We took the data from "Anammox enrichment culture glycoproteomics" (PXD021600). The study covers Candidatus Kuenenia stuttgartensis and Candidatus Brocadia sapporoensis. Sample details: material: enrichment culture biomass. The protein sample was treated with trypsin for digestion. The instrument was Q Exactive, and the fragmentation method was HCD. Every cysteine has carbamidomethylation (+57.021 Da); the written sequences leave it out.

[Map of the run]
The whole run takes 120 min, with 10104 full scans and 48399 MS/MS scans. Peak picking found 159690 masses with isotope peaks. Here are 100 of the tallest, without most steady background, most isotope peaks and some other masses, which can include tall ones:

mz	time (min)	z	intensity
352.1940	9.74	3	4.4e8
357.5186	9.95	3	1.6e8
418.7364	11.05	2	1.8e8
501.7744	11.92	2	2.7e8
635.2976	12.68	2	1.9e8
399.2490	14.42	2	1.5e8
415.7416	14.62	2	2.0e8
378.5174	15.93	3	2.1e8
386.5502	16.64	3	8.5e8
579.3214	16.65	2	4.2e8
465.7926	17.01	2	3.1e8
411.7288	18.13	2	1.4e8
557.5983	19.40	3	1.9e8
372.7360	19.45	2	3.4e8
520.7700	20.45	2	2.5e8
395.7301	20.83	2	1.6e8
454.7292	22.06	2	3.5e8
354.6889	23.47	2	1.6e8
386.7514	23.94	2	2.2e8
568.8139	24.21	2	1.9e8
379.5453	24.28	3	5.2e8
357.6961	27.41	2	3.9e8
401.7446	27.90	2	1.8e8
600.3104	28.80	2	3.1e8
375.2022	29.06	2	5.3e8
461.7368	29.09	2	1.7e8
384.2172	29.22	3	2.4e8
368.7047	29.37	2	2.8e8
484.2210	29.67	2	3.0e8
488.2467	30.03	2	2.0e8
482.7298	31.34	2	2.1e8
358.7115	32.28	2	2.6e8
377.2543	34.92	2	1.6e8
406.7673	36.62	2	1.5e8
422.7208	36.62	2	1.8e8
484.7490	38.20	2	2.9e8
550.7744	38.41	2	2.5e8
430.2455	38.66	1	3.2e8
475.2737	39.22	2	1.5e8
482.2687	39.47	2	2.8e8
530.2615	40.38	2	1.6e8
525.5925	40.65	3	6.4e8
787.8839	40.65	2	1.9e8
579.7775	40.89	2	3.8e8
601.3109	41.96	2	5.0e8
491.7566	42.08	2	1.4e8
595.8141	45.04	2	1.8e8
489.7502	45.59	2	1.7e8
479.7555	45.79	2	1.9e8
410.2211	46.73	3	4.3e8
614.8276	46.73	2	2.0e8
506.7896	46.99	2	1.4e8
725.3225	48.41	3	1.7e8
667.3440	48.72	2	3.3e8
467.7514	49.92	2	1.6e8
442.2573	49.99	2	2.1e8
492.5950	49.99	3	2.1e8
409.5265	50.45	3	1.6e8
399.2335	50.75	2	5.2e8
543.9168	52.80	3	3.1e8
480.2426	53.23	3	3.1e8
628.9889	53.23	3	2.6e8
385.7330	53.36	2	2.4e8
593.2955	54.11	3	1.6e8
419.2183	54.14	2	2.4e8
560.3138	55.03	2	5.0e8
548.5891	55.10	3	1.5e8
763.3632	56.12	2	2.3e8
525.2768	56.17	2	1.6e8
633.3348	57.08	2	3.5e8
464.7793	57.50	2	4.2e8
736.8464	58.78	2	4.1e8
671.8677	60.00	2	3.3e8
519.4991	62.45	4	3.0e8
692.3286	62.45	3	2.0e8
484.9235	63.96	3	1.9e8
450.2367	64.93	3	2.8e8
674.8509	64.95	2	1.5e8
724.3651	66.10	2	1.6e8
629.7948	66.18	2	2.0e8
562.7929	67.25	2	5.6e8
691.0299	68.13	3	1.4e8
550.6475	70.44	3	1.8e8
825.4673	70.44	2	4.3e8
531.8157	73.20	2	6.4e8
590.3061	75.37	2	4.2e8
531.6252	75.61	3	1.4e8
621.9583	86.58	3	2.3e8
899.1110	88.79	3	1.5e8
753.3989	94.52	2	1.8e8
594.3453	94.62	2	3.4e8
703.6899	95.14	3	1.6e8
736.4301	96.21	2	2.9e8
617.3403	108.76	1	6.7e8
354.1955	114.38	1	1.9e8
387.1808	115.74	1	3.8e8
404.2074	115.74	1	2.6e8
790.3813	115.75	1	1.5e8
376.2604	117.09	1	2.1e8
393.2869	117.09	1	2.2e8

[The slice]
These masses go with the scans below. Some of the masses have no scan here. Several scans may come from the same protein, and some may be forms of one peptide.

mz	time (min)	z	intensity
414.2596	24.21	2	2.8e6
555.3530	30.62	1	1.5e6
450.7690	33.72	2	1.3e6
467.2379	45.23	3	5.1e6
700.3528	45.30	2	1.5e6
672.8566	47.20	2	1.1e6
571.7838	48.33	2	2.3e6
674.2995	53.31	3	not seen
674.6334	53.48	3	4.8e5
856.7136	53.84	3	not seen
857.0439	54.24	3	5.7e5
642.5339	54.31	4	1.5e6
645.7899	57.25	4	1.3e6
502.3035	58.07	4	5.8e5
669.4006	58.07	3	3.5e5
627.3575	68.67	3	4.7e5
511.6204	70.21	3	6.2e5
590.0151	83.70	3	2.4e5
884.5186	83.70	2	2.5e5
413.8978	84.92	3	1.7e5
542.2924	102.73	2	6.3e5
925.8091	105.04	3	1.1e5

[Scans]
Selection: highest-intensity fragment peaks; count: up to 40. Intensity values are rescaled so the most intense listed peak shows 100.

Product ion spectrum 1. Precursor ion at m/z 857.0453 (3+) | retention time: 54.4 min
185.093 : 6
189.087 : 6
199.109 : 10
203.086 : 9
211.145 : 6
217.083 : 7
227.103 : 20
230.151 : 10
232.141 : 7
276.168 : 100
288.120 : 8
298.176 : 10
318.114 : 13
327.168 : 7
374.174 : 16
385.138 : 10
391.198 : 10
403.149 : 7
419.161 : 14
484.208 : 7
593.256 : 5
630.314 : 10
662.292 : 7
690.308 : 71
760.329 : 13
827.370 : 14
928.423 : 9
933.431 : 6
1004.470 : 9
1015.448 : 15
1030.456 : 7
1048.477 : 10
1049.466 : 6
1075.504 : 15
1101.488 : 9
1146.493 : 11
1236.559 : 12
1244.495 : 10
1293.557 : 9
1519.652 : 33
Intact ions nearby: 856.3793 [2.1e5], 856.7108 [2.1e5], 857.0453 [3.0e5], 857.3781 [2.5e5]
Matched peaks: 276.168 (y2+ +TR); 391.198 (y3+ +D); 593.256 (y5+ +SD); 690.308 (y6+ +P); 827.370 (y7+ +H); 928.423 (y8+ +T); 1015.448 (y9+ +S); 1146.493 (y10+ +M); 1293.557 (y11+ +F); 1519.652 (y13+ +PE); 760.329 (y13++); 203.086 (b2+ +MA); 318.114 (b3+ +D); 419.161 (b4+ +T); 662.292 (b6+ +KN[Deamidated]); 1048.477 (b10+); 374.174 (y3-NH3+); 1030.456 (b10-H2O+); 185.093 (internal-PS); 189.087 (internal-ST); 199.109 (internal-PE-CO); 217.083 (internal-DT); 227.103 (internal-PE); 230.151 (internal-TK); 288.120 (internal-ADT); 298.176 (internal-TVP); 403.149 (internal-N[Deamidated]GET)
Likeliest peptide: MADTKN[Deamidated]GETVPEFMSTHPSDDTR isolated at M+2
Confidence in the match: 90%
Source protein: Exported protein (KsCSTR_11460, Q1PYF1, Kuenenia stuttgartiensis)

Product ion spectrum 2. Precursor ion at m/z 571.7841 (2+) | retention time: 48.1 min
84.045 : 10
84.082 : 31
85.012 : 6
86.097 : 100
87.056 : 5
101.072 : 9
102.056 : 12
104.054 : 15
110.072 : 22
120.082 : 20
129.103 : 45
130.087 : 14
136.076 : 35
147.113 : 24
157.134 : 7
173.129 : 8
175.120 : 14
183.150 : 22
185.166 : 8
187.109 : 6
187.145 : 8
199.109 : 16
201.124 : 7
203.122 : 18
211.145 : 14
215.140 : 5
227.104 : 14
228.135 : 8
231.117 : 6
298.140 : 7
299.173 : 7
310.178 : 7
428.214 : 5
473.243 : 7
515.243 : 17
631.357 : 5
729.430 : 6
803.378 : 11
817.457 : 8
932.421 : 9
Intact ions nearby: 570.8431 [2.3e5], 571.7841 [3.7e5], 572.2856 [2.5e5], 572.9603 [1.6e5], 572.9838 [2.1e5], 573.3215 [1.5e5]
Matched peaks: 147.113 (y1+ +K); 310.178 (y2+ +Y); 473.243 (y3+ +Y); 803.378 (y6+ +AMQ); 932.421 (y7+ +E); 515.243 (y8++ +P); 211.145 (b2+ +IP); 129.103 (y1-H2O+); 130.087 (y1-NH3+); 183.150 (a2+); 199.109 (internal-PE-CO); 227.104 (internal-PE); 298.140 (internal-PEA); 84.045 (immonium E-H2O); 84.082 (immonium K-NH3); 86.097 (immonium L/I); 101.072 (immonium Q); 102.056 (immonium E); 104.054 (immonium M); 136.076 (immonium Y)
Likeliest peptide: IPEAMQYYK
Confidence in the match: 99%
Source protein: Exported protein (KsCSTR_11460, Q1PYF1, Kuenenia stuttgartiensis)

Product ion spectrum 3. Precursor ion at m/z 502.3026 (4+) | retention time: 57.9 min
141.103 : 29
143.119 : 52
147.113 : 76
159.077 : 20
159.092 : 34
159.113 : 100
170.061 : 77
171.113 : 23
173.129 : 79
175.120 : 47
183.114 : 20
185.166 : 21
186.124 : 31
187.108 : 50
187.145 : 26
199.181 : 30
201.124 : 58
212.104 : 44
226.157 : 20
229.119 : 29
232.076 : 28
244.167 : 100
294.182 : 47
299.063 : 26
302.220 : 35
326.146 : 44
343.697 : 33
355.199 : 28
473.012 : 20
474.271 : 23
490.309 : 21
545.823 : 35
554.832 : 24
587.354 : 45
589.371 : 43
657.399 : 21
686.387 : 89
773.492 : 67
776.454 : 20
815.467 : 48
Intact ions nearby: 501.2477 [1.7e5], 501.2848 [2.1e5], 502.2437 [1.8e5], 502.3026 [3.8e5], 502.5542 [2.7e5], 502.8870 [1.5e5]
Matched peaks: 147.113 (y1+ +K); 686.387 (y6+); 343.697 (y6++); 186.124 (b2+ +GK); 554.832 (b11++); 545.823 (b11-H2O++)
Likeliest peptide: GKVERPGLGITLVPNNITK
Confidence in the match: 60%
Source protein: Serine protease-like protein (htrA_3, A0A2C9CIJ0, Kuenenia stuttgartiensis), if the peptide is right

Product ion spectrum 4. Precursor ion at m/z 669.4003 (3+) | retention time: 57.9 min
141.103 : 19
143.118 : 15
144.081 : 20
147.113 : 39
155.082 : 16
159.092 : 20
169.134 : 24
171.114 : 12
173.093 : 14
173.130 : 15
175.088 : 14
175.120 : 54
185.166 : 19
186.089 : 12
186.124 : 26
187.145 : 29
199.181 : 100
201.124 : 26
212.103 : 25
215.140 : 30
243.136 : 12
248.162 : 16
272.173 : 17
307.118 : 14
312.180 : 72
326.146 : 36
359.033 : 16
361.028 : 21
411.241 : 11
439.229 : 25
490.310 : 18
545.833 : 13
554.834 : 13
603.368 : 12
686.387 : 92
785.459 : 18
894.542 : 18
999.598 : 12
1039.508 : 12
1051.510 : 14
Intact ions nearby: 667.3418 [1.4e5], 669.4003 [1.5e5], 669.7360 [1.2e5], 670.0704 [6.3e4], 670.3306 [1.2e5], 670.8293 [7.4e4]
Matched peaks: 147.113 (y1+ +K); 248.162 (y2+ +T); 686.387 (y6+); 785.459 (y7+ +V); 999.598 (y9+ +TL); 186.124 (b2+ +GK); 554.834 (b11++); 545.833 (b11-H2O++); 326.146 (internal-PNN); 439.229 (internal-PNNI)
Likeliest peptide: GKVERPGLGITLVPNNITK
Confidence in the match: 90%
Source protein: Serine protease-like protein (htrA_3, A0A2C9CIJ0, Kuenenia stuttgartiensis)

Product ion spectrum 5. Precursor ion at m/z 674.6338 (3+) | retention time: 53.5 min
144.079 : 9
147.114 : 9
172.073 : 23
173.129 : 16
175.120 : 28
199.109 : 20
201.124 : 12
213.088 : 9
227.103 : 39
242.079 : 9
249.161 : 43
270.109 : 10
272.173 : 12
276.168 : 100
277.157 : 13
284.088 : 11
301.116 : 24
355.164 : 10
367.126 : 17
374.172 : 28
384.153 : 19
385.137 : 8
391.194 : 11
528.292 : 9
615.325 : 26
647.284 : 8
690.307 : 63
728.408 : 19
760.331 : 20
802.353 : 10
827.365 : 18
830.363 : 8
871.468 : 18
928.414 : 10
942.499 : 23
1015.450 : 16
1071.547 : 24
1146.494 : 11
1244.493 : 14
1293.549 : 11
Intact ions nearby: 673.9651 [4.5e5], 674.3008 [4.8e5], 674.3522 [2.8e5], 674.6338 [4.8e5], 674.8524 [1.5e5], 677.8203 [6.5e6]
Matched peaks: 175.120 (y1+ +R); 276.168 (y2+ +T); 391.194 (y3+ +D); 690.307 (y6+ +PSD); 827.365 (y7+ +H); 928.414 (y8+ +T); 1015.450 (y9+ +S); 1146.494 (y10+ +M); 1293.549 (y11+ +F); 647.284 (y11++); 760.331 (y13++ +PE); 172.073 (b2+ +NG); 301.116 (b3+ +E); 374.172 (y3-NH3+); 284.088 (b3-NH3+); 384.153 (b4-H2O+); 385.137 (b4-NH3+); 144.079 (a2+); 173.129 (internal-TV-CO); 199.109 (internal-PE-CO); 201.124 (internal-TV); 227.103 (internal-PE)
Likeliest peptide: NGETVPEFMSTHPSDDTR isolated at M+2
Confidence in the match: 99%
Source protein: Exported protein (KsCSTR_11460, Q1PYF1, Kuenenia stuttgartiensis)

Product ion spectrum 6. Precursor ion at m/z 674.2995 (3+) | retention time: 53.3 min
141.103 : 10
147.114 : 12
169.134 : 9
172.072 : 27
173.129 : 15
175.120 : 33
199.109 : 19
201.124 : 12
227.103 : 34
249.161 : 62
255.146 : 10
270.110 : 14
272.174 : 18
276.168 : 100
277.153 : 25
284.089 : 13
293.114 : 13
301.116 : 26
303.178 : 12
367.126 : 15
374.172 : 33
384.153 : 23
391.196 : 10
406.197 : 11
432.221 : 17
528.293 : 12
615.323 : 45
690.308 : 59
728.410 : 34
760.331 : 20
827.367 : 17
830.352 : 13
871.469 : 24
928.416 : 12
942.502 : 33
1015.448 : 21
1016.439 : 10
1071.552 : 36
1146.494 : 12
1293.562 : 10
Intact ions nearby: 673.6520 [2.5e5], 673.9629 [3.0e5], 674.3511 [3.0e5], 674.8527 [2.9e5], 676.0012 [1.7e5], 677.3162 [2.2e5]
Matched peaks: 175.120 (y1+ +R); 276.168 (y2+ +T); 391.196 (y3+ +D); 690.308 (y6+ +PSD); 827.367 (y7+ +H); 928.416 (y8+ +T); 1015.448 (y9+ +S); 1146.494 (y10+ +M); 1293.562 (y11+ +F); 760.331 (y13++ +PE); 172.072 (b2+ +NG); 301.116 (b3+ +E); 374.172 (y3-NH3+); 284.089 (b3-NH3+); 384.153 (b4-H2O+); 173.129 (internal-TV-CO); 199.109 (internal-PE-CO); 201.124 (internal-TV); 227.103 (internal-PE)
Likeliest peptide: NGETVPEFMSTHPSDDTR isolated at M+1
Confidence in the match: 99%
Source protein: Exported protein (KsCSTR_11460, Q1PYF1, Kuenenia stuttgartiensis)

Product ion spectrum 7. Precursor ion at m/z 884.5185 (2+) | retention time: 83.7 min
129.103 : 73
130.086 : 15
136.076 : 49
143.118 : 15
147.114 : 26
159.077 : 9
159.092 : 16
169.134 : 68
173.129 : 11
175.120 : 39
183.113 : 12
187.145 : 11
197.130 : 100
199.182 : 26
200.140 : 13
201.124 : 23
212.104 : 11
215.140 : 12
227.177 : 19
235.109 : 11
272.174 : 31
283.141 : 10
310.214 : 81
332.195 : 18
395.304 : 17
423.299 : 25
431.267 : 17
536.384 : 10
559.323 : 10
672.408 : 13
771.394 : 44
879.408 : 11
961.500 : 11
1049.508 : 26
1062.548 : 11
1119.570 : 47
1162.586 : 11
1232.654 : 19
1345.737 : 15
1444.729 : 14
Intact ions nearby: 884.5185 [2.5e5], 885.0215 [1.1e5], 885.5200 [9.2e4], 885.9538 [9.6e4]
Matched peaks: 147.114 (y1+ +K); 332.195 (y3+ +GQ); 431.267 (y4+ +V); 559.323 (y5+ +Q); 672.408 (y6+ +L); 961.500 (y9+ +SSD); 1062.548 (y10+ +T); 1119.570 (y11+ +G); 1232.654 (y12+ +I); 1345.737 (y13+ +L); 227.177 (b2+ +LI); 423.299 (b4+ +PV); 536.384 (b5+ +L); 129.103 (y1-H2O+); 130.086 (y1-NH3+); 199.182 (a2+); 395.304 (a4+); 310.214 (internal-IPV)
Likeliest peptide: LIPVLIGTSSDLQVGQK
Confidence in the match: 99%
Source protein: Serine protease-like protein (htrA_3, A0A2C9CIJ0, Kuenenia stuttgartiensis)

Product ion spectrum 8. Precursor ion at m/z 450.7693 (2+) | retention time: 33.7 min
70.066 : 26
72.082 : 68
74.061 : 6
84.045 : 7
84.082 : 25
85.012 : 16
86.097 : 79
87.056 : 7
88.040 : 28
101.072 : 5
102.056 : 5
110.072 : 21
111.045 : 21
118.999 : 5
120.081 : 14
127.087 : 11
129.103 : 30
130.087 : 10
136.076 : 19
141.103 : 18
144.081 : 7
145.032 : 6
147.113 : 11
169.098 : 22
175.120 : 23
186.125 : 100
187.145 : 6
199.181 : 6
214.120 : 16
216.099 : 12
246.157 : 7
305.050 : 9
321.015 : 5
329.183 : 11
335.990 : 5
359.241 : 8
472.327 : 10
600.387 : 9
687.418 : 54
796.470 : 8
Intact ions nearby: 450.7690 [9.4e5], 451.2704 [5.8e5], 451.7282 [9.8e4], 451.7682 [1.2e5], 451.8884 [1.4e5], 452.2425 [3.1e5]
Matched peaks: 175.120 (y1+ +R); 246.157 (y2+ +A); 359.241 (y3+ +I); 472.327 (y4+ +L); 600.387 (y5+ +Q); 687.418 (y6+ +S); 214.120 (b2+ +NV); 87.056 (a1+); 186.125 (a2+); 216.099 (internal-SQ); 329.183 (internal-SQL); 72.082 (immonium V); 84.045 (immonium Q-NH3); 86.097 (immonium L/I); 101.072 (immonium Q)
Likeliest peptide: NVSQLIAR
Confidence in the match: 99%
Source protein: Serine protease-like protein (htrA_3, A0A2C9CIJ0, Kuenenia stuttgartiensis)

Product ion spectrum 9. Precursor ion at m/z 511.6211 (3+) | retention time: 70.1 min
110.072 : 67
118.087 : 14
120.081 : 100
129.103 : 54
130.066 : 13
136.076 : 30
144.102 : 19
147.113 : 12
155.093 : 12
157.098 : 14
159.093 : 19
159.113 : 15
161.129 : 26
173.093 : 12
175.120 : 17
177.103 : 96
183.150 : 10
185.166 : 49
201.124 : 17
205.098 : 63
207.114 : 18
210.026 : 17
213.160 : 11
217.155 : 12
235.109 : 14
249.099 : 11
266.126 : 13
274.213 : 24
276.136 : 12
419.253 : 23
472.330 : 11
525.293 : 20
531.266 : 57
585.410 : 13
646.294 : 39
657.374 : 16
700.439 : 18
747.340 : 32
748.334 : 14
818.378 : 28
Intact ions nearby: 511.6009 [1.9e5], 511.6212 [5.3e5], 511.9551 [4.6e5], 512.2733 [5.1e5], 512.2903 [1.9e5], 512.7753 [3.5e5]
Matched peaks: -
Likeliest peptide: no reliable match

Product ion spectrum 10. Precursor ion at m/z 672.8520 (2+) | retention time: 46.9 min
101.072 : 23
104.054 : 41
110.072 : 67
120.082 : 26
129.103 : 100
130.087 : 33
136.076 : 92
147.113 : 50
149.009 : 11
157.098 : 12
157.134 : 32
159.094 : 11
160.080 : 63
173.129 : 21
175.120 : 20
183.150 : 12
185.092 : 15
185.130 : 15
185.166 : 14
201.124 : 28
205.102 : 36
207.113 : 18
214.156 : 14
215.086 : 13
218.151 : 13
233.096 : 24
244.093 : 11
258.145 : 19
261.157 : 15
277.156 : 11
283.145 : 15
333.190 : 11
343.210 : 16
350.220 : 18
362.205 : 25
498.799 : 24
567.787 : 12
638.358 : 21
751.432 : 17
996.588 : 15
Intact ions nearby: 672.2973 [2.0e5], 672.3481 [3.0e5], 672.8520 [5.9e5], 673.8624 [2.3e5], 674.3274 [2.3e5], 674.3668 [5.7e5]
Matched peaks: 147.113 (y1+ +K); 261.157 (y2+ +N); 362.205 (y3+ +T); 638.358 (y5+ +YI); 751.432 (y6+ +I); 233.096 (b2+ +MT); 129.103 (y1-H2O+); 130.087 (y1-NH3+); 215.086 (b2-H2O+); 205.102 (a2+); 104.054 (immonium M); 136.076 (immonium Y)
Likeliest peptide: MTSSSVIYITNK isolated at M+1
Confidence in the match: 99%
Source protein: Serine protease-like protein (htrA_3, A0A2C9CIJ0, Kuenenia stuttgartiensis)

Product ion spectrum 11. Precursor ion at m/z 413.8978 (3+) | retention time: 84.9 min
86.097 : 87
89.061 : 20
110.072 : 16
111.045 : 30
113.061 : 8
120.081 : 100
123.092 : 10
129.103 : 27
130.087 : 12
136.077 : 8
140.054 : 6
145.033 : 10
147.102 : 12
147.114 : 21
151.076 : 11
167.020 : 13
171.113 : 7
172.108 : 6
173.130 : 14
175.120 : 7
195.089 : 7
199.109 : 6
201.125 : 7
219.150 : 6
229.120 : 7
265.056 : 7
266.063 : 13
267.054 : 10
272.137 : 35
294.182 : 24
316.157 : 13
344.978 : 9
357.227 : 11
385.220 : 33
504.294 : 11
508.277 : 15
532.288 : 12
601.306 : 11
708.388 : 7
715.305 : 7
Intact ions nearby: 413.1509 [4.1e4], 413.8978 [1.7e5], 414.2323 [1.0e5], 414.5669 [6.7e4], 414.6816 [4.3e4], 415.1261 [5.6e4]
Matched peaks: 147.114 (y1+ +K); 294.182 (y2+ +F); 508.277 (y4+ +DV); 708.388 (y6+ +SL); 272.137 (b2+ +RD); 385.220 (b3+ +L); 532.288 (b4+ +F); 129.103 (y1-H2O+); 130.087 (y1-NH3+); 601.306 (b5-H2O+); 357.227 (a3+); 504.294 (a4+); 173.130 (internal-SL-CO); 201.125 (internal-SL); 229.120 (internal-DL); 86.097 (immonium L/I); 120.081 (immonium F)
Likeliest peptide: RDLFSLDVFK
Confidence in the match: 99%
Source protein: Serine protease-like protein (htrA_3, A0A2C9CIJ0, Kuenenia stuttgartiensis)

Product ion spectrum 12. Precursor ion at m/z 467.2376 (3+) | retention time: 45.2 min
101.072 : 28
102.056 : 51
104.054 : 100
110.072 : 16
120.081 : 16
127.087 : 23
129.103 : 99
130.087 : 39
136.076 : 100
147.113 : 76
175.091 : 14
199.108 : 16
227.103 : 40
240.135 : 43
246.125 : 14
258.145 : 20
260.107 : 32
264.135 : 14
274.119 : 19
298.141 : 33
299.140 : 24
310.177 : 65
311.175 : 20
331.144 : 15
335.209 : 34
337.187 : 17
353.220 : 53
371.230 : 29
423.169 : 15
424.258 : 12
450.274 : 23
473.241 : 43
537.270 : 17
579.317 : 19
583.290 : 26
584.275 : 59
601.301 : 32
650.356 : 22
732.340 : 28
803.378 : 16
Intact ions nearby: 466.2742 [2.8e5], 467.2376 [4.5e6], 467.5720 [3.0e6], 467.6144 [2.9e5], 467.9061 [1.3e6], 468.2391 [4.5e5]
Against scan 2, the neutral mass is about 257.14 Da heavier. The peaks in common include scan 2's y1+, y2+, y3+ and y6+.
Matched peaks: 147.113 (y1+ +K); 310.177 (y2+ +Y); 473.241 (y3+ +Y); 601.301 (y4+ +Q); 732.340 (y5+ +M); 803.378 (y6+ +A); 258.145 (b2+ +EK); 371.230 (b3+ +I); 129.103 (y1-H2O+); 130.087 (y1-NH3+); 583.290 (y4-H2O+); 584.275 (y4-NH3+); 240.135 (b2-H2O+); 353.220 (b3-H2O+); 450.274 (b4-H2O+); 579.317 (b5-H2O+); 650.356 (b6-H2O+); 102.056 (a1+); 199.108 (internal-PE-CO); 227.103 (internal-PE); 260.107 (internal-MQ); 298.141 (internal-PEA); 331.144 (internal-AMQ); 423.169 (internal-MQY); 101.072 (immonium Q); 104.054 (immonium M); 136.076 (immonium Y)
Likeliest peptide: EKIPEAMQYYK
Confidence in the match: 99%
Source protein: Exported protein (KsCSTR_11460, Q1PYF1, Kuenenia stuttgartiensis)

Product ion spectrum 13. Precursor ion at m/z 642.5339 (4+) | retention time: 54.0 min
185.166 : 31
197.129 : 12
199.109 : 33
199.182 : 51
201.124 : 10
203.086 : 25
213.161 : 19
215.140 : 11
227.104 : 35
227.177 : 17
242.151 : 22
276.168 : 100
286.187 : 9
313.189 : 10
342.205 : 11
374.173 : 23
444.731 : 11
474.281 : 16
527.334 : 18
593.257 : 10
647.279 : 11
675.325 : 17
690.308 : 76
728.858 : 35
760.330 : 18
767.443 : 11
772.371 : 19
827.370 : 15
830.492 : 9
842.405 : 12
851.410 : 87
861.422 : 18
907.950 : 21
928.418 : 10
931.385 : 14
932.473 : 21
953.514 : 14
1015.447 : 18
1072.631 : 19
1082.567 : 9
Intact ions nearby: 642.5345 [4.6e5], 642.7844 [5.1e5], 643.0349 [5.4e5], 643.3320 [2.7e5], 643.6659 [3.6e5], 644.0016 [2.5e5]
Matched peaks: 276.168 (y2+ +TR); 593.257 (y5+ +SDD); 690.308 (y6+ +P); 827.370 (y7+ +H); 928.418 (y8+ +T); 1015.447 (y9+ +S); 647.279 (y11++ +FM); 760.330 (y13++ +PE); 203.086 (b2+ +MA); 374.173 (y3-NH3+); 931.385 (b9-H2O+)
Likeliest peptide: MADTKN[Deamidated]GETVPEFMSTHPSDDTR
Confidence in the match: 80%
Source protein: Exported protein (KsCSTR_11460, Q1PYF1, Kuenenia stuttgartiensis), if the peptide is right

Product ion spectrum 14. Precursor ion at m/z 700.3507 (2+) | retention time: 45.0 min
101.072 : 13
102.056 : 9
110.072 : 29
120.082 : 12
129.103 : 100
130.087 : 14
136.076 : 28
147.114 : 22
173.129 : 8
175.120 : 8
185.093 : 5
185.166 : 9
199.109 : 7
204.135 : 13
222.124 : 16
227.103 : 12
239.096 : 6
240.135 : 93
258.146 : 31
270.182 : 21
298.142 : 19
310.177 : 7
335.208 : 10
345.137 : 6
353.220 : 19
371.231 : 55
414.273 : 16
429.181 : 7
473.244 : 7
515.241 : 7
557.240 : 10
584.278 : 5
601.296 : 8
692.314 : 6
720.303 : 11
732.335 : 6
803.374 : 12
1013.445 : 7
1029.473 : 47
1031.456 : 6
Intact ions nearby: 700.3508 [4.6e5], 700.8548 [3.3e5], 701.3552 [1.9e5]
The same neutral mass as scan 12, at another charge and at about the same time. Shared peaks include that scan's b2+, b3+, y1+, y2+, y3+, y4+, y5+ and y6+.
Matched peaks: 147.114 (y1+ +K); 310.177 (y2+ +Y); 473.244 (y3+ +Y); 601.296 (y4+ +Q); 732.335 (y5+ +M); 803.374 (y6+ +A); 1029.473 (y8+ +PE); 515.241 (y8++); 258.146 (b2+ +EK); 371.231 (b3+ +I); 129.103 (y1-H2O+); 130.087 (y1-NH3+); 584.278 (y4-NH3+); 240.135 (b2-H2O+); 353.220 (b3-H2O+); 102.056 (a1+); 199.109 (internal-PE-CO); 227.103 (internal-PE); 298.142 (internal-PEA); 429.181 (internal-PEAM); 557.240 (internal-PEAMQ); 720.303 (internal-PEAMQY); 101.072 (immonium Q); 136.076 (immonium Y)
Likeliest peptide: EKIPEAMQYYK
Confidence in the match: 99%
Source protein: Exported protein (KsCSTR_11460, Q1PYF1, Kuenenia stuttgartiensis)

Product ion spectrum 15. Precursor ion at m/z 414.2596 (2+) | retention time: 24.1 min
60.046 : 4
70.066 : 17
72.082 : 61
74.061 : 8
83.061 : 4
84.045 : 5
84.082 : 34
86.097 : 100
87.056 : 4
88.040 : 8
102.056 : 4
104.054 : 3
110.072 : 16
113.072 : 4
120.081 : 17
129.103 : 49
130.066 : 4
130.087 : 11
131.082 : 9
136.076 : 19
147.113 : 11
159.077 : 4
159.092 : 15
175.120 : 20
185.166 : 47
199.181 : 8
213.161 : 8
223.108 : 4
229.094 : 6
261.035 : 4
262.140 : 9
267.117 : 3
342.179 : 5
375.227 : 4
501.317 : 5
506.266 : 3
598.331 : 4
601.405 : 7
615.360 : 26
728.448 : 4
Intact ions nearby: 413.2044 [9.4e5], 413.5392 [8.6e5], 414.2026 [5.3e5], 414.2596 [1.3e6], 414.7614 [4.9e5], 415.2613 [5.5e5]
Matched peaks: 175.120 (y1+ +R); 501.317 (y4+ +NLV); 615.360 (y5+ +N); 728.448 (y6+ +I); 213.161 (b2+ +VI); 598.331 (y5-NH3+); 185.166 (a2+); 229.094 (internal-NN); 342.179 (internal-INN); 72.082 (immonium V); 86.097 (immonium L/I); 87.056 (immonium N)
Likeliest peptide: VINNLVR
Confidence in the match: 99%
Source protein: Small ribosomal subunit protein uS8 (rpsH, Q1Q162, Kuenenia stuttgartiensis)

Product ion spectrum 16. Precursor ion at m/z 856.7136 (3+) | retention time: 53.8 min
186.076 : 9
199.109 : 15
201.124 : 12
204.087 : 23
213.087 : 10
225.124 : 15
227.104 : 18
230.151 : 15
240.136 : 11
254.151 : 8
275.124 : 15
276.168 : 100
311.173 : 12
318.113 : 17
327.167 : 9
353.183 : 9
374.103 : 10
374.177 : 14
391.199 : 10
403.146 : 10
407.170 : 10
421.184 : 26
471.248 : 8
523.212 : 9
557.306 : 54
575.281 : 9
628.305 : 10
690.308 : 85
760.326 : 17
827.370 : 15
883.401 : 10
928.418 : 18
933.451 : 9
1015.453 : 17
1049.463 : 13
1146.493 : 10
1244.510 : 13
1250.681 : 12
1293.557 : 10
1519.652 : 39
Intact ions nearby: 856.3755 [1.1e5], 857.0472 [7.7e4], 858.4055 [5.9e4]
Matched peaks: 276.168 (y2+ +TR); 391.199 (y3+ +D); 690.308 (y6+ +PSD); 827.370 (y7+ +H); 928.418 (y8+ +T); 1015.453 (y9+ +S); 1146.493 (y10+ +M); 1293.557 (y11+ +F); 1519.652 (y13+ +PE); 760.326 (y13++); 318.113 (b3+ +MAD); 199.109 (internal-PE-CO); 201.124 (internal-TV); 227.104 (internal-PE); 230.151 (internal-TK); 403.146 (internal-N[Deamidated]GET)
Likeliest peptide: MADTKN[Deamidated]GETVPEFMSTHPSDDTR isolated at M+1
Confidence in the match: 70%
Lower-ranked matches: MADTKNGETVPEFMSTHPSDDTR isolated at M+2 (20%)
Source protein: Exported protein (KsCSTR_11460, Q1PYF1, Kuenenia stuttgartiensis)

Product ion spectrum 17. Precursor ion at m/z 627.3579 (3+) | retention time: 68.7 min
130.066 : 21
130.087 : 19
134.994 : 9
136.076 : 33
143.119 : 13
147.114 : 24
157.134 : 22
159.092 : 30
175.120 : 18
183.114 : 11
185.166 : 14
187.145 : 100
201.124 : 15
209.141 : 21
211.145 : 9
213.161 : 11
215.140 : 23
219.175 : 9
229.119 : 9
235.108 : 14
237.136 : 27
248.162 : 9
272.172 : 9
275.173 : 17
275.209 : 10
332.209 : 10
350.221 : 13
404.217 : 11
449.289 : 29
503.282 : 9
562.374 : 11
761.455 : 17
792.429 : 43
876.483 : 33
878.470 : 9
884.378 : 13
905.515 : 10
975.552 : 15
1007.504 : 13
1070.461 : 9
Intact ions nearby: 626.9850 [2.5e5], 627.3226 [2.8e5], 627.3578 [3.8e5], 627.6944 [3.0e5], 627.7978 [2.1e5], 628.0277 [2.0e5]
Matched peaks: 147.114 (y1+ +K); 275.209 (y2+ +K); 761.455 (y7+); 876.483 (y8+ +D); 975.552 (y9+ +V); 237.136 (b2+ +HV); 350.221 (b3+ +L); 449.289 (b4+ +V); 562.374 (b5+ +I); 792.429 (b7+ +DD); 905.515 (b8+ +I); 130.087 (y1-NH3+); 332.209 (b3-H2O+); 209.141 (a2+)
Likeliest peptide: HVLVIDDIVDTGNTLKK
Confidence in the match: 99%
Source protein: Hypoxanthine phosphoribosyltransferase (hpt, Q1Q411, Kuenenia stuttgartiensis)
Probable co-eluting peptide: TLEDGEKVEFEVVEGAK [z=3] - 215.140 (b2+); 275.173 (y3+); 404.217 (y4+); 503.282 (y5+); 878.470 (y8+); 1007.504 (y9+)

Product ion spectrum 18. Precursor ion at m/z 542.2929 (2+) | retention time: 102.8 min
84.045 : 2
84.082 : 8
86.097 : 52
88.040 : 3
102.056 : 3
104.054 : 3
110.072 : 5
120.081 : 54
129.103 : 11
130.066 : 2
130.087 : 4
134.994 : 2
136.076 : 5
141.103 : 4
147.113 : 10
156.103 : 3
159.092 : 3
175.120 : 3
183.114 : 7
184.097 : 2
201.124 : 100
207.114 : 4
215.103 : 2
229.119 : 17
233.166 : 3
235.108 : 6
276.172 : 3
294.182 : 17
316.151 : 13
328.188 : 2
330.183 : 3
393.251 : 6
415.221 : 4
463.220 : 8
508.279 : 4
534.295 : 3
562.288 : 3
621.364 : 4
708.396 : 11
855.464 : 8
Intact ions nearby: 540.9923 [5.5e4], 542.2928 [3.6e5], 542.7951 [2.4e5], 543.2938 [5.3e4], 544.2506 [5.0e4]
Against scan 11, the neutral mass is about 156.10 Da lighter. Shared peaks include scan 11's y1+, y2+, y4+ and y6+. Moved by the same mass: that scan's b3+ to 229.119 (b2+ here).
Matched peaks: 147.113 (y1+ +K); 294.182 (y2+ +F); 393.251 (y3+ +V); 508.279 (y4+ +D); 621.364 (y5+ +L); 708.396 (y6+ +S); 855.464 (y7+ +F); 229.119 (b2+ +DL); 463.220 (b4+ +FS); 129.103 (y1-H2O+); 130.087 (y1-NH3+); 276.172 (y2-H2O+); 88.040 (a1+); 201.124 (a2+); 207.114 (internal-FS-CO); 215.103 (internal-DV); 235.108 (internal-FS); 316.151 (internal-SLD); 328.188 (internal-LDV); 415.221 (internal-SLDV); 84.082 (immonium K-NH3); 86.097 (immonium L/I); 120.081 (immonium F)
Likeliest peptide: DLFSLDVFK
Confidence in the match: 99%
Source protein: Serine protease-like protein (htrA_3, A0A2C9CIJ0, Kuenenia stuttgartiensis)

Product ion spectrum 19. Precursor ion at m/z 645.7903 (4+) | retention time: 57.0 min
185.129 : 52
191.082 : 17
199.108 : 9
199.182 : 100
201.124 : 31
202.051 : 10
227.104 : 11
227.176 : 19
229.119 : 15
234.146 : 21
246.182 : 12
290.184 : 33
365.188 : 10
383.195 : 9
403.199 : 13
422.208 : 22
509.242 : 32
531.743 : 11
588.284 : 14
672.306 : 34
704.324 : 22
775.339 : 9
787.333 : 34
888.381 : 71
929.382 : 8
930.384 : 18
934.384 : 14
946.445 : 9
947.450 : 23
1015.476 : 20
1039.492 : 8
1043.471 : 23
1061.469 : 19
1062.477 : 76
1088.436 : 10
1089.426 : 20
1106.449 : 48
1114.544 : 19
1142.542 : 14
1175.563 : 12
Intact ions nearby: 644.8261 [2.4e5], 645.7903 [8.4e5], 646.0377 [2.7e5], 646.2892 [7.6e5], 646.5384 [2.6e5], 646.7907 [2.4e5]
Matched peaks: -
Likeliest peptide: unassigned

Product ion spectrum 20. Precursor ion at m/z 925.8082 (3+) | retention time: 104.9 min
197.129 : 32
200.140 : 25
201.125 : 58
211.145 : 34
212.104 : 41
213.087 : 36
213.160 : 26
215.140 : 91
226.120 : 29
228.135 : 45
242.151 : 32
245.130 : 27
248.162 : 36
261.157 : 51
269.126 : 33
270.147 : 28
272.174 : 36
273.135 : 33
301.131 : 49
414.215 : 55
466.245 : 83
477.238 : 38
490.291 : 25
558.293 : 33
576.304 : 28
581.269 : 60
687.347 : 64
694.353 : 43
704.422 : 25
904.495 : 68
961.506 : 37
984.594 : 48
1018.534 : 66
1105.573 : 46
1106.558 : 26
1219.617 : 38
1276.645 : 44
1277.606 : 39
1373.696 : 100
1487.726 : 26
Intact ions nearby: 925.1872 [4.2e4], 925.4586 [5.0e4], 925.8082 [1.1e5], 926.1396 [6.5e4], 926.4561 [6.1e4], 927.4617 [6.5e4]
Matched peaks: 466.245 (y4+); 581.269 (y5+ +D); 694.353 (y6+ +L); 904.495 (y8+ +PL); 961.506 (y9+ +G); 1018.534 (y10+ +G); 1105.573 (y11+ +S); 1219.617 (y12+ +N); 1276.645 (y13+ +G); 1373.696 (y14+ +P); 687.347 (y14++); 1487.726 (y15+ +N); 215.140 (b2+ +TI); 477.238 (b4+ +FD); 576.304 (b5+ +V); 197.129 (b2-H2O+); 558.293 (b5-H2O+); 200.140 (internal-IN-CO); 211.145 (internal-PL); 212.104 (internal-NP); 213.160 (internal-VI); 228.135 (internal-IN); 242.151 (internal-IQ); 269.126 (internal-NPG)
Likeliest peptide: TIFDVIQTDAAINPGNSGGPLLDSFGR
Confidence in the match: 99%
Source protein: Serine protease-like protein (htrA_3, A0A2C9CIJ0, Kuenenia stuttgartiensis)

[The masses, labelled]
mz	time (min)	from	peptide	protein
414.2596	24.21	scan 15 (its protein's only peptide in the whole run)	VINNLVR	rpsH (rests on one peptide)
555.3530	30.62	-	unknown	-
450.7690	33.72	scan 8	NVSQLIAR	Serine protease-like protein (A0A2C9CIJ0)
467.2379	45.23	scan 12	EKIPEAMQYYK	Exported protein (Q1PYF1)
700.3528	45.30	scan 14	EKIPEAMQYYK	Exported protein (Q1PYF1)
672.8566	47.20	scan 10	MTSSSVIYITNK isolated at M+1	Serine protease-like protein (A0A2C9CIJ0)
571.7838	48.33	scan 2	IPEAMQYYK	Exported protein (Q1PYF1)
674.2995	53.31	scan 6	NGETVPEFMSTHPSDDTR isolated at M+1	Exported protein (Q1PYF1)
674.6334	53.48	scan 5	NGETVPEFMSTHPSDDTR isolated at M+2	Exported protein (Q1PYF1)
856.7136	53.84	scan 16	MADTKN[Deamidated]GETVPEFMSTHPSDDTR isolated at M+1 (uncertain)	Exported protein (Q1PYF1)
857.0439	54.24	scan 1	MADTKN[Deamidated]GETVPEFMSTHPSDDTR isolated at M+2	Exported protein (Q1PYF1)
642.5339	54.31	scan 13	MADTKN[Deamidated]GETVPEFMSTHPSDDTR (uncertain)	Exported protein (Q1PYF1), if the peptide is right
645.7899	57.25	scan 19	unknown	-
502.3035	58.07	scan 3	GKVERPGLGITLVPNNITK (uncertain)	Serine protease-like protein (A0A2C9CIJ0), if the peptide is right
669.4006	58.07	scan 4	GKVERPGLGITLVPNNITK	Serine protease-like protein (A0A2C9CIJ0)
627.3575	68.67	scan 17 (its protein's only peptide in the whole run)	HVLVIDDIVDTGNTLKK	hpt (rests on one peptide)
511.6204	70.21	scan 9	unknown	-
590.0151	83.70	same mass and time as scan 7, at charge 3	LIPVLIGTSSDLQVGQK	Serine protease-like protein (A0A2C9CIJ0)
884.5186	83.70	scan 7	LIPVLIGTSSDLQVGQK	Serine protease-like protein (A0A2C9CIJ0)
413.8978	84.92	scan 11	RDLFSLDVFK	Serine protease-like protein (A0A2C9CIJ0)
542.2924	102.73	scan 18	DLFSLDVFK	Serine protease-like protein (A0A2C9CIJ0)
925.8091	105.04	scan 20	TIFDVIQTDAAINPGNSGGPLLDSFGR	Serine protease-like protein (A0A2C9CIJ0)

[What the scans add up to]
- Scans 1, 2, 5, 6, 12, 14 and 16: 4 peptides of Exported protein (KsCSTR_11460, Q1PYF1, Kuenenia stuttgartiensis). These scans cover residues 230-252 and 258-268 of its 273 residues. Scan 13 may belong here too.
- Scans 4, 7, 8, 10, 11, 18 and 20: 7 peptides of Serine protease-like protein (htrA_3, A0A2C9CIJ0, Kuenenia stuttgartiensis). These scans cover residues 58-69, 73-82, 147-163, 196-222 and 252-278 of its 368 residues. Scan 3 may belong here too.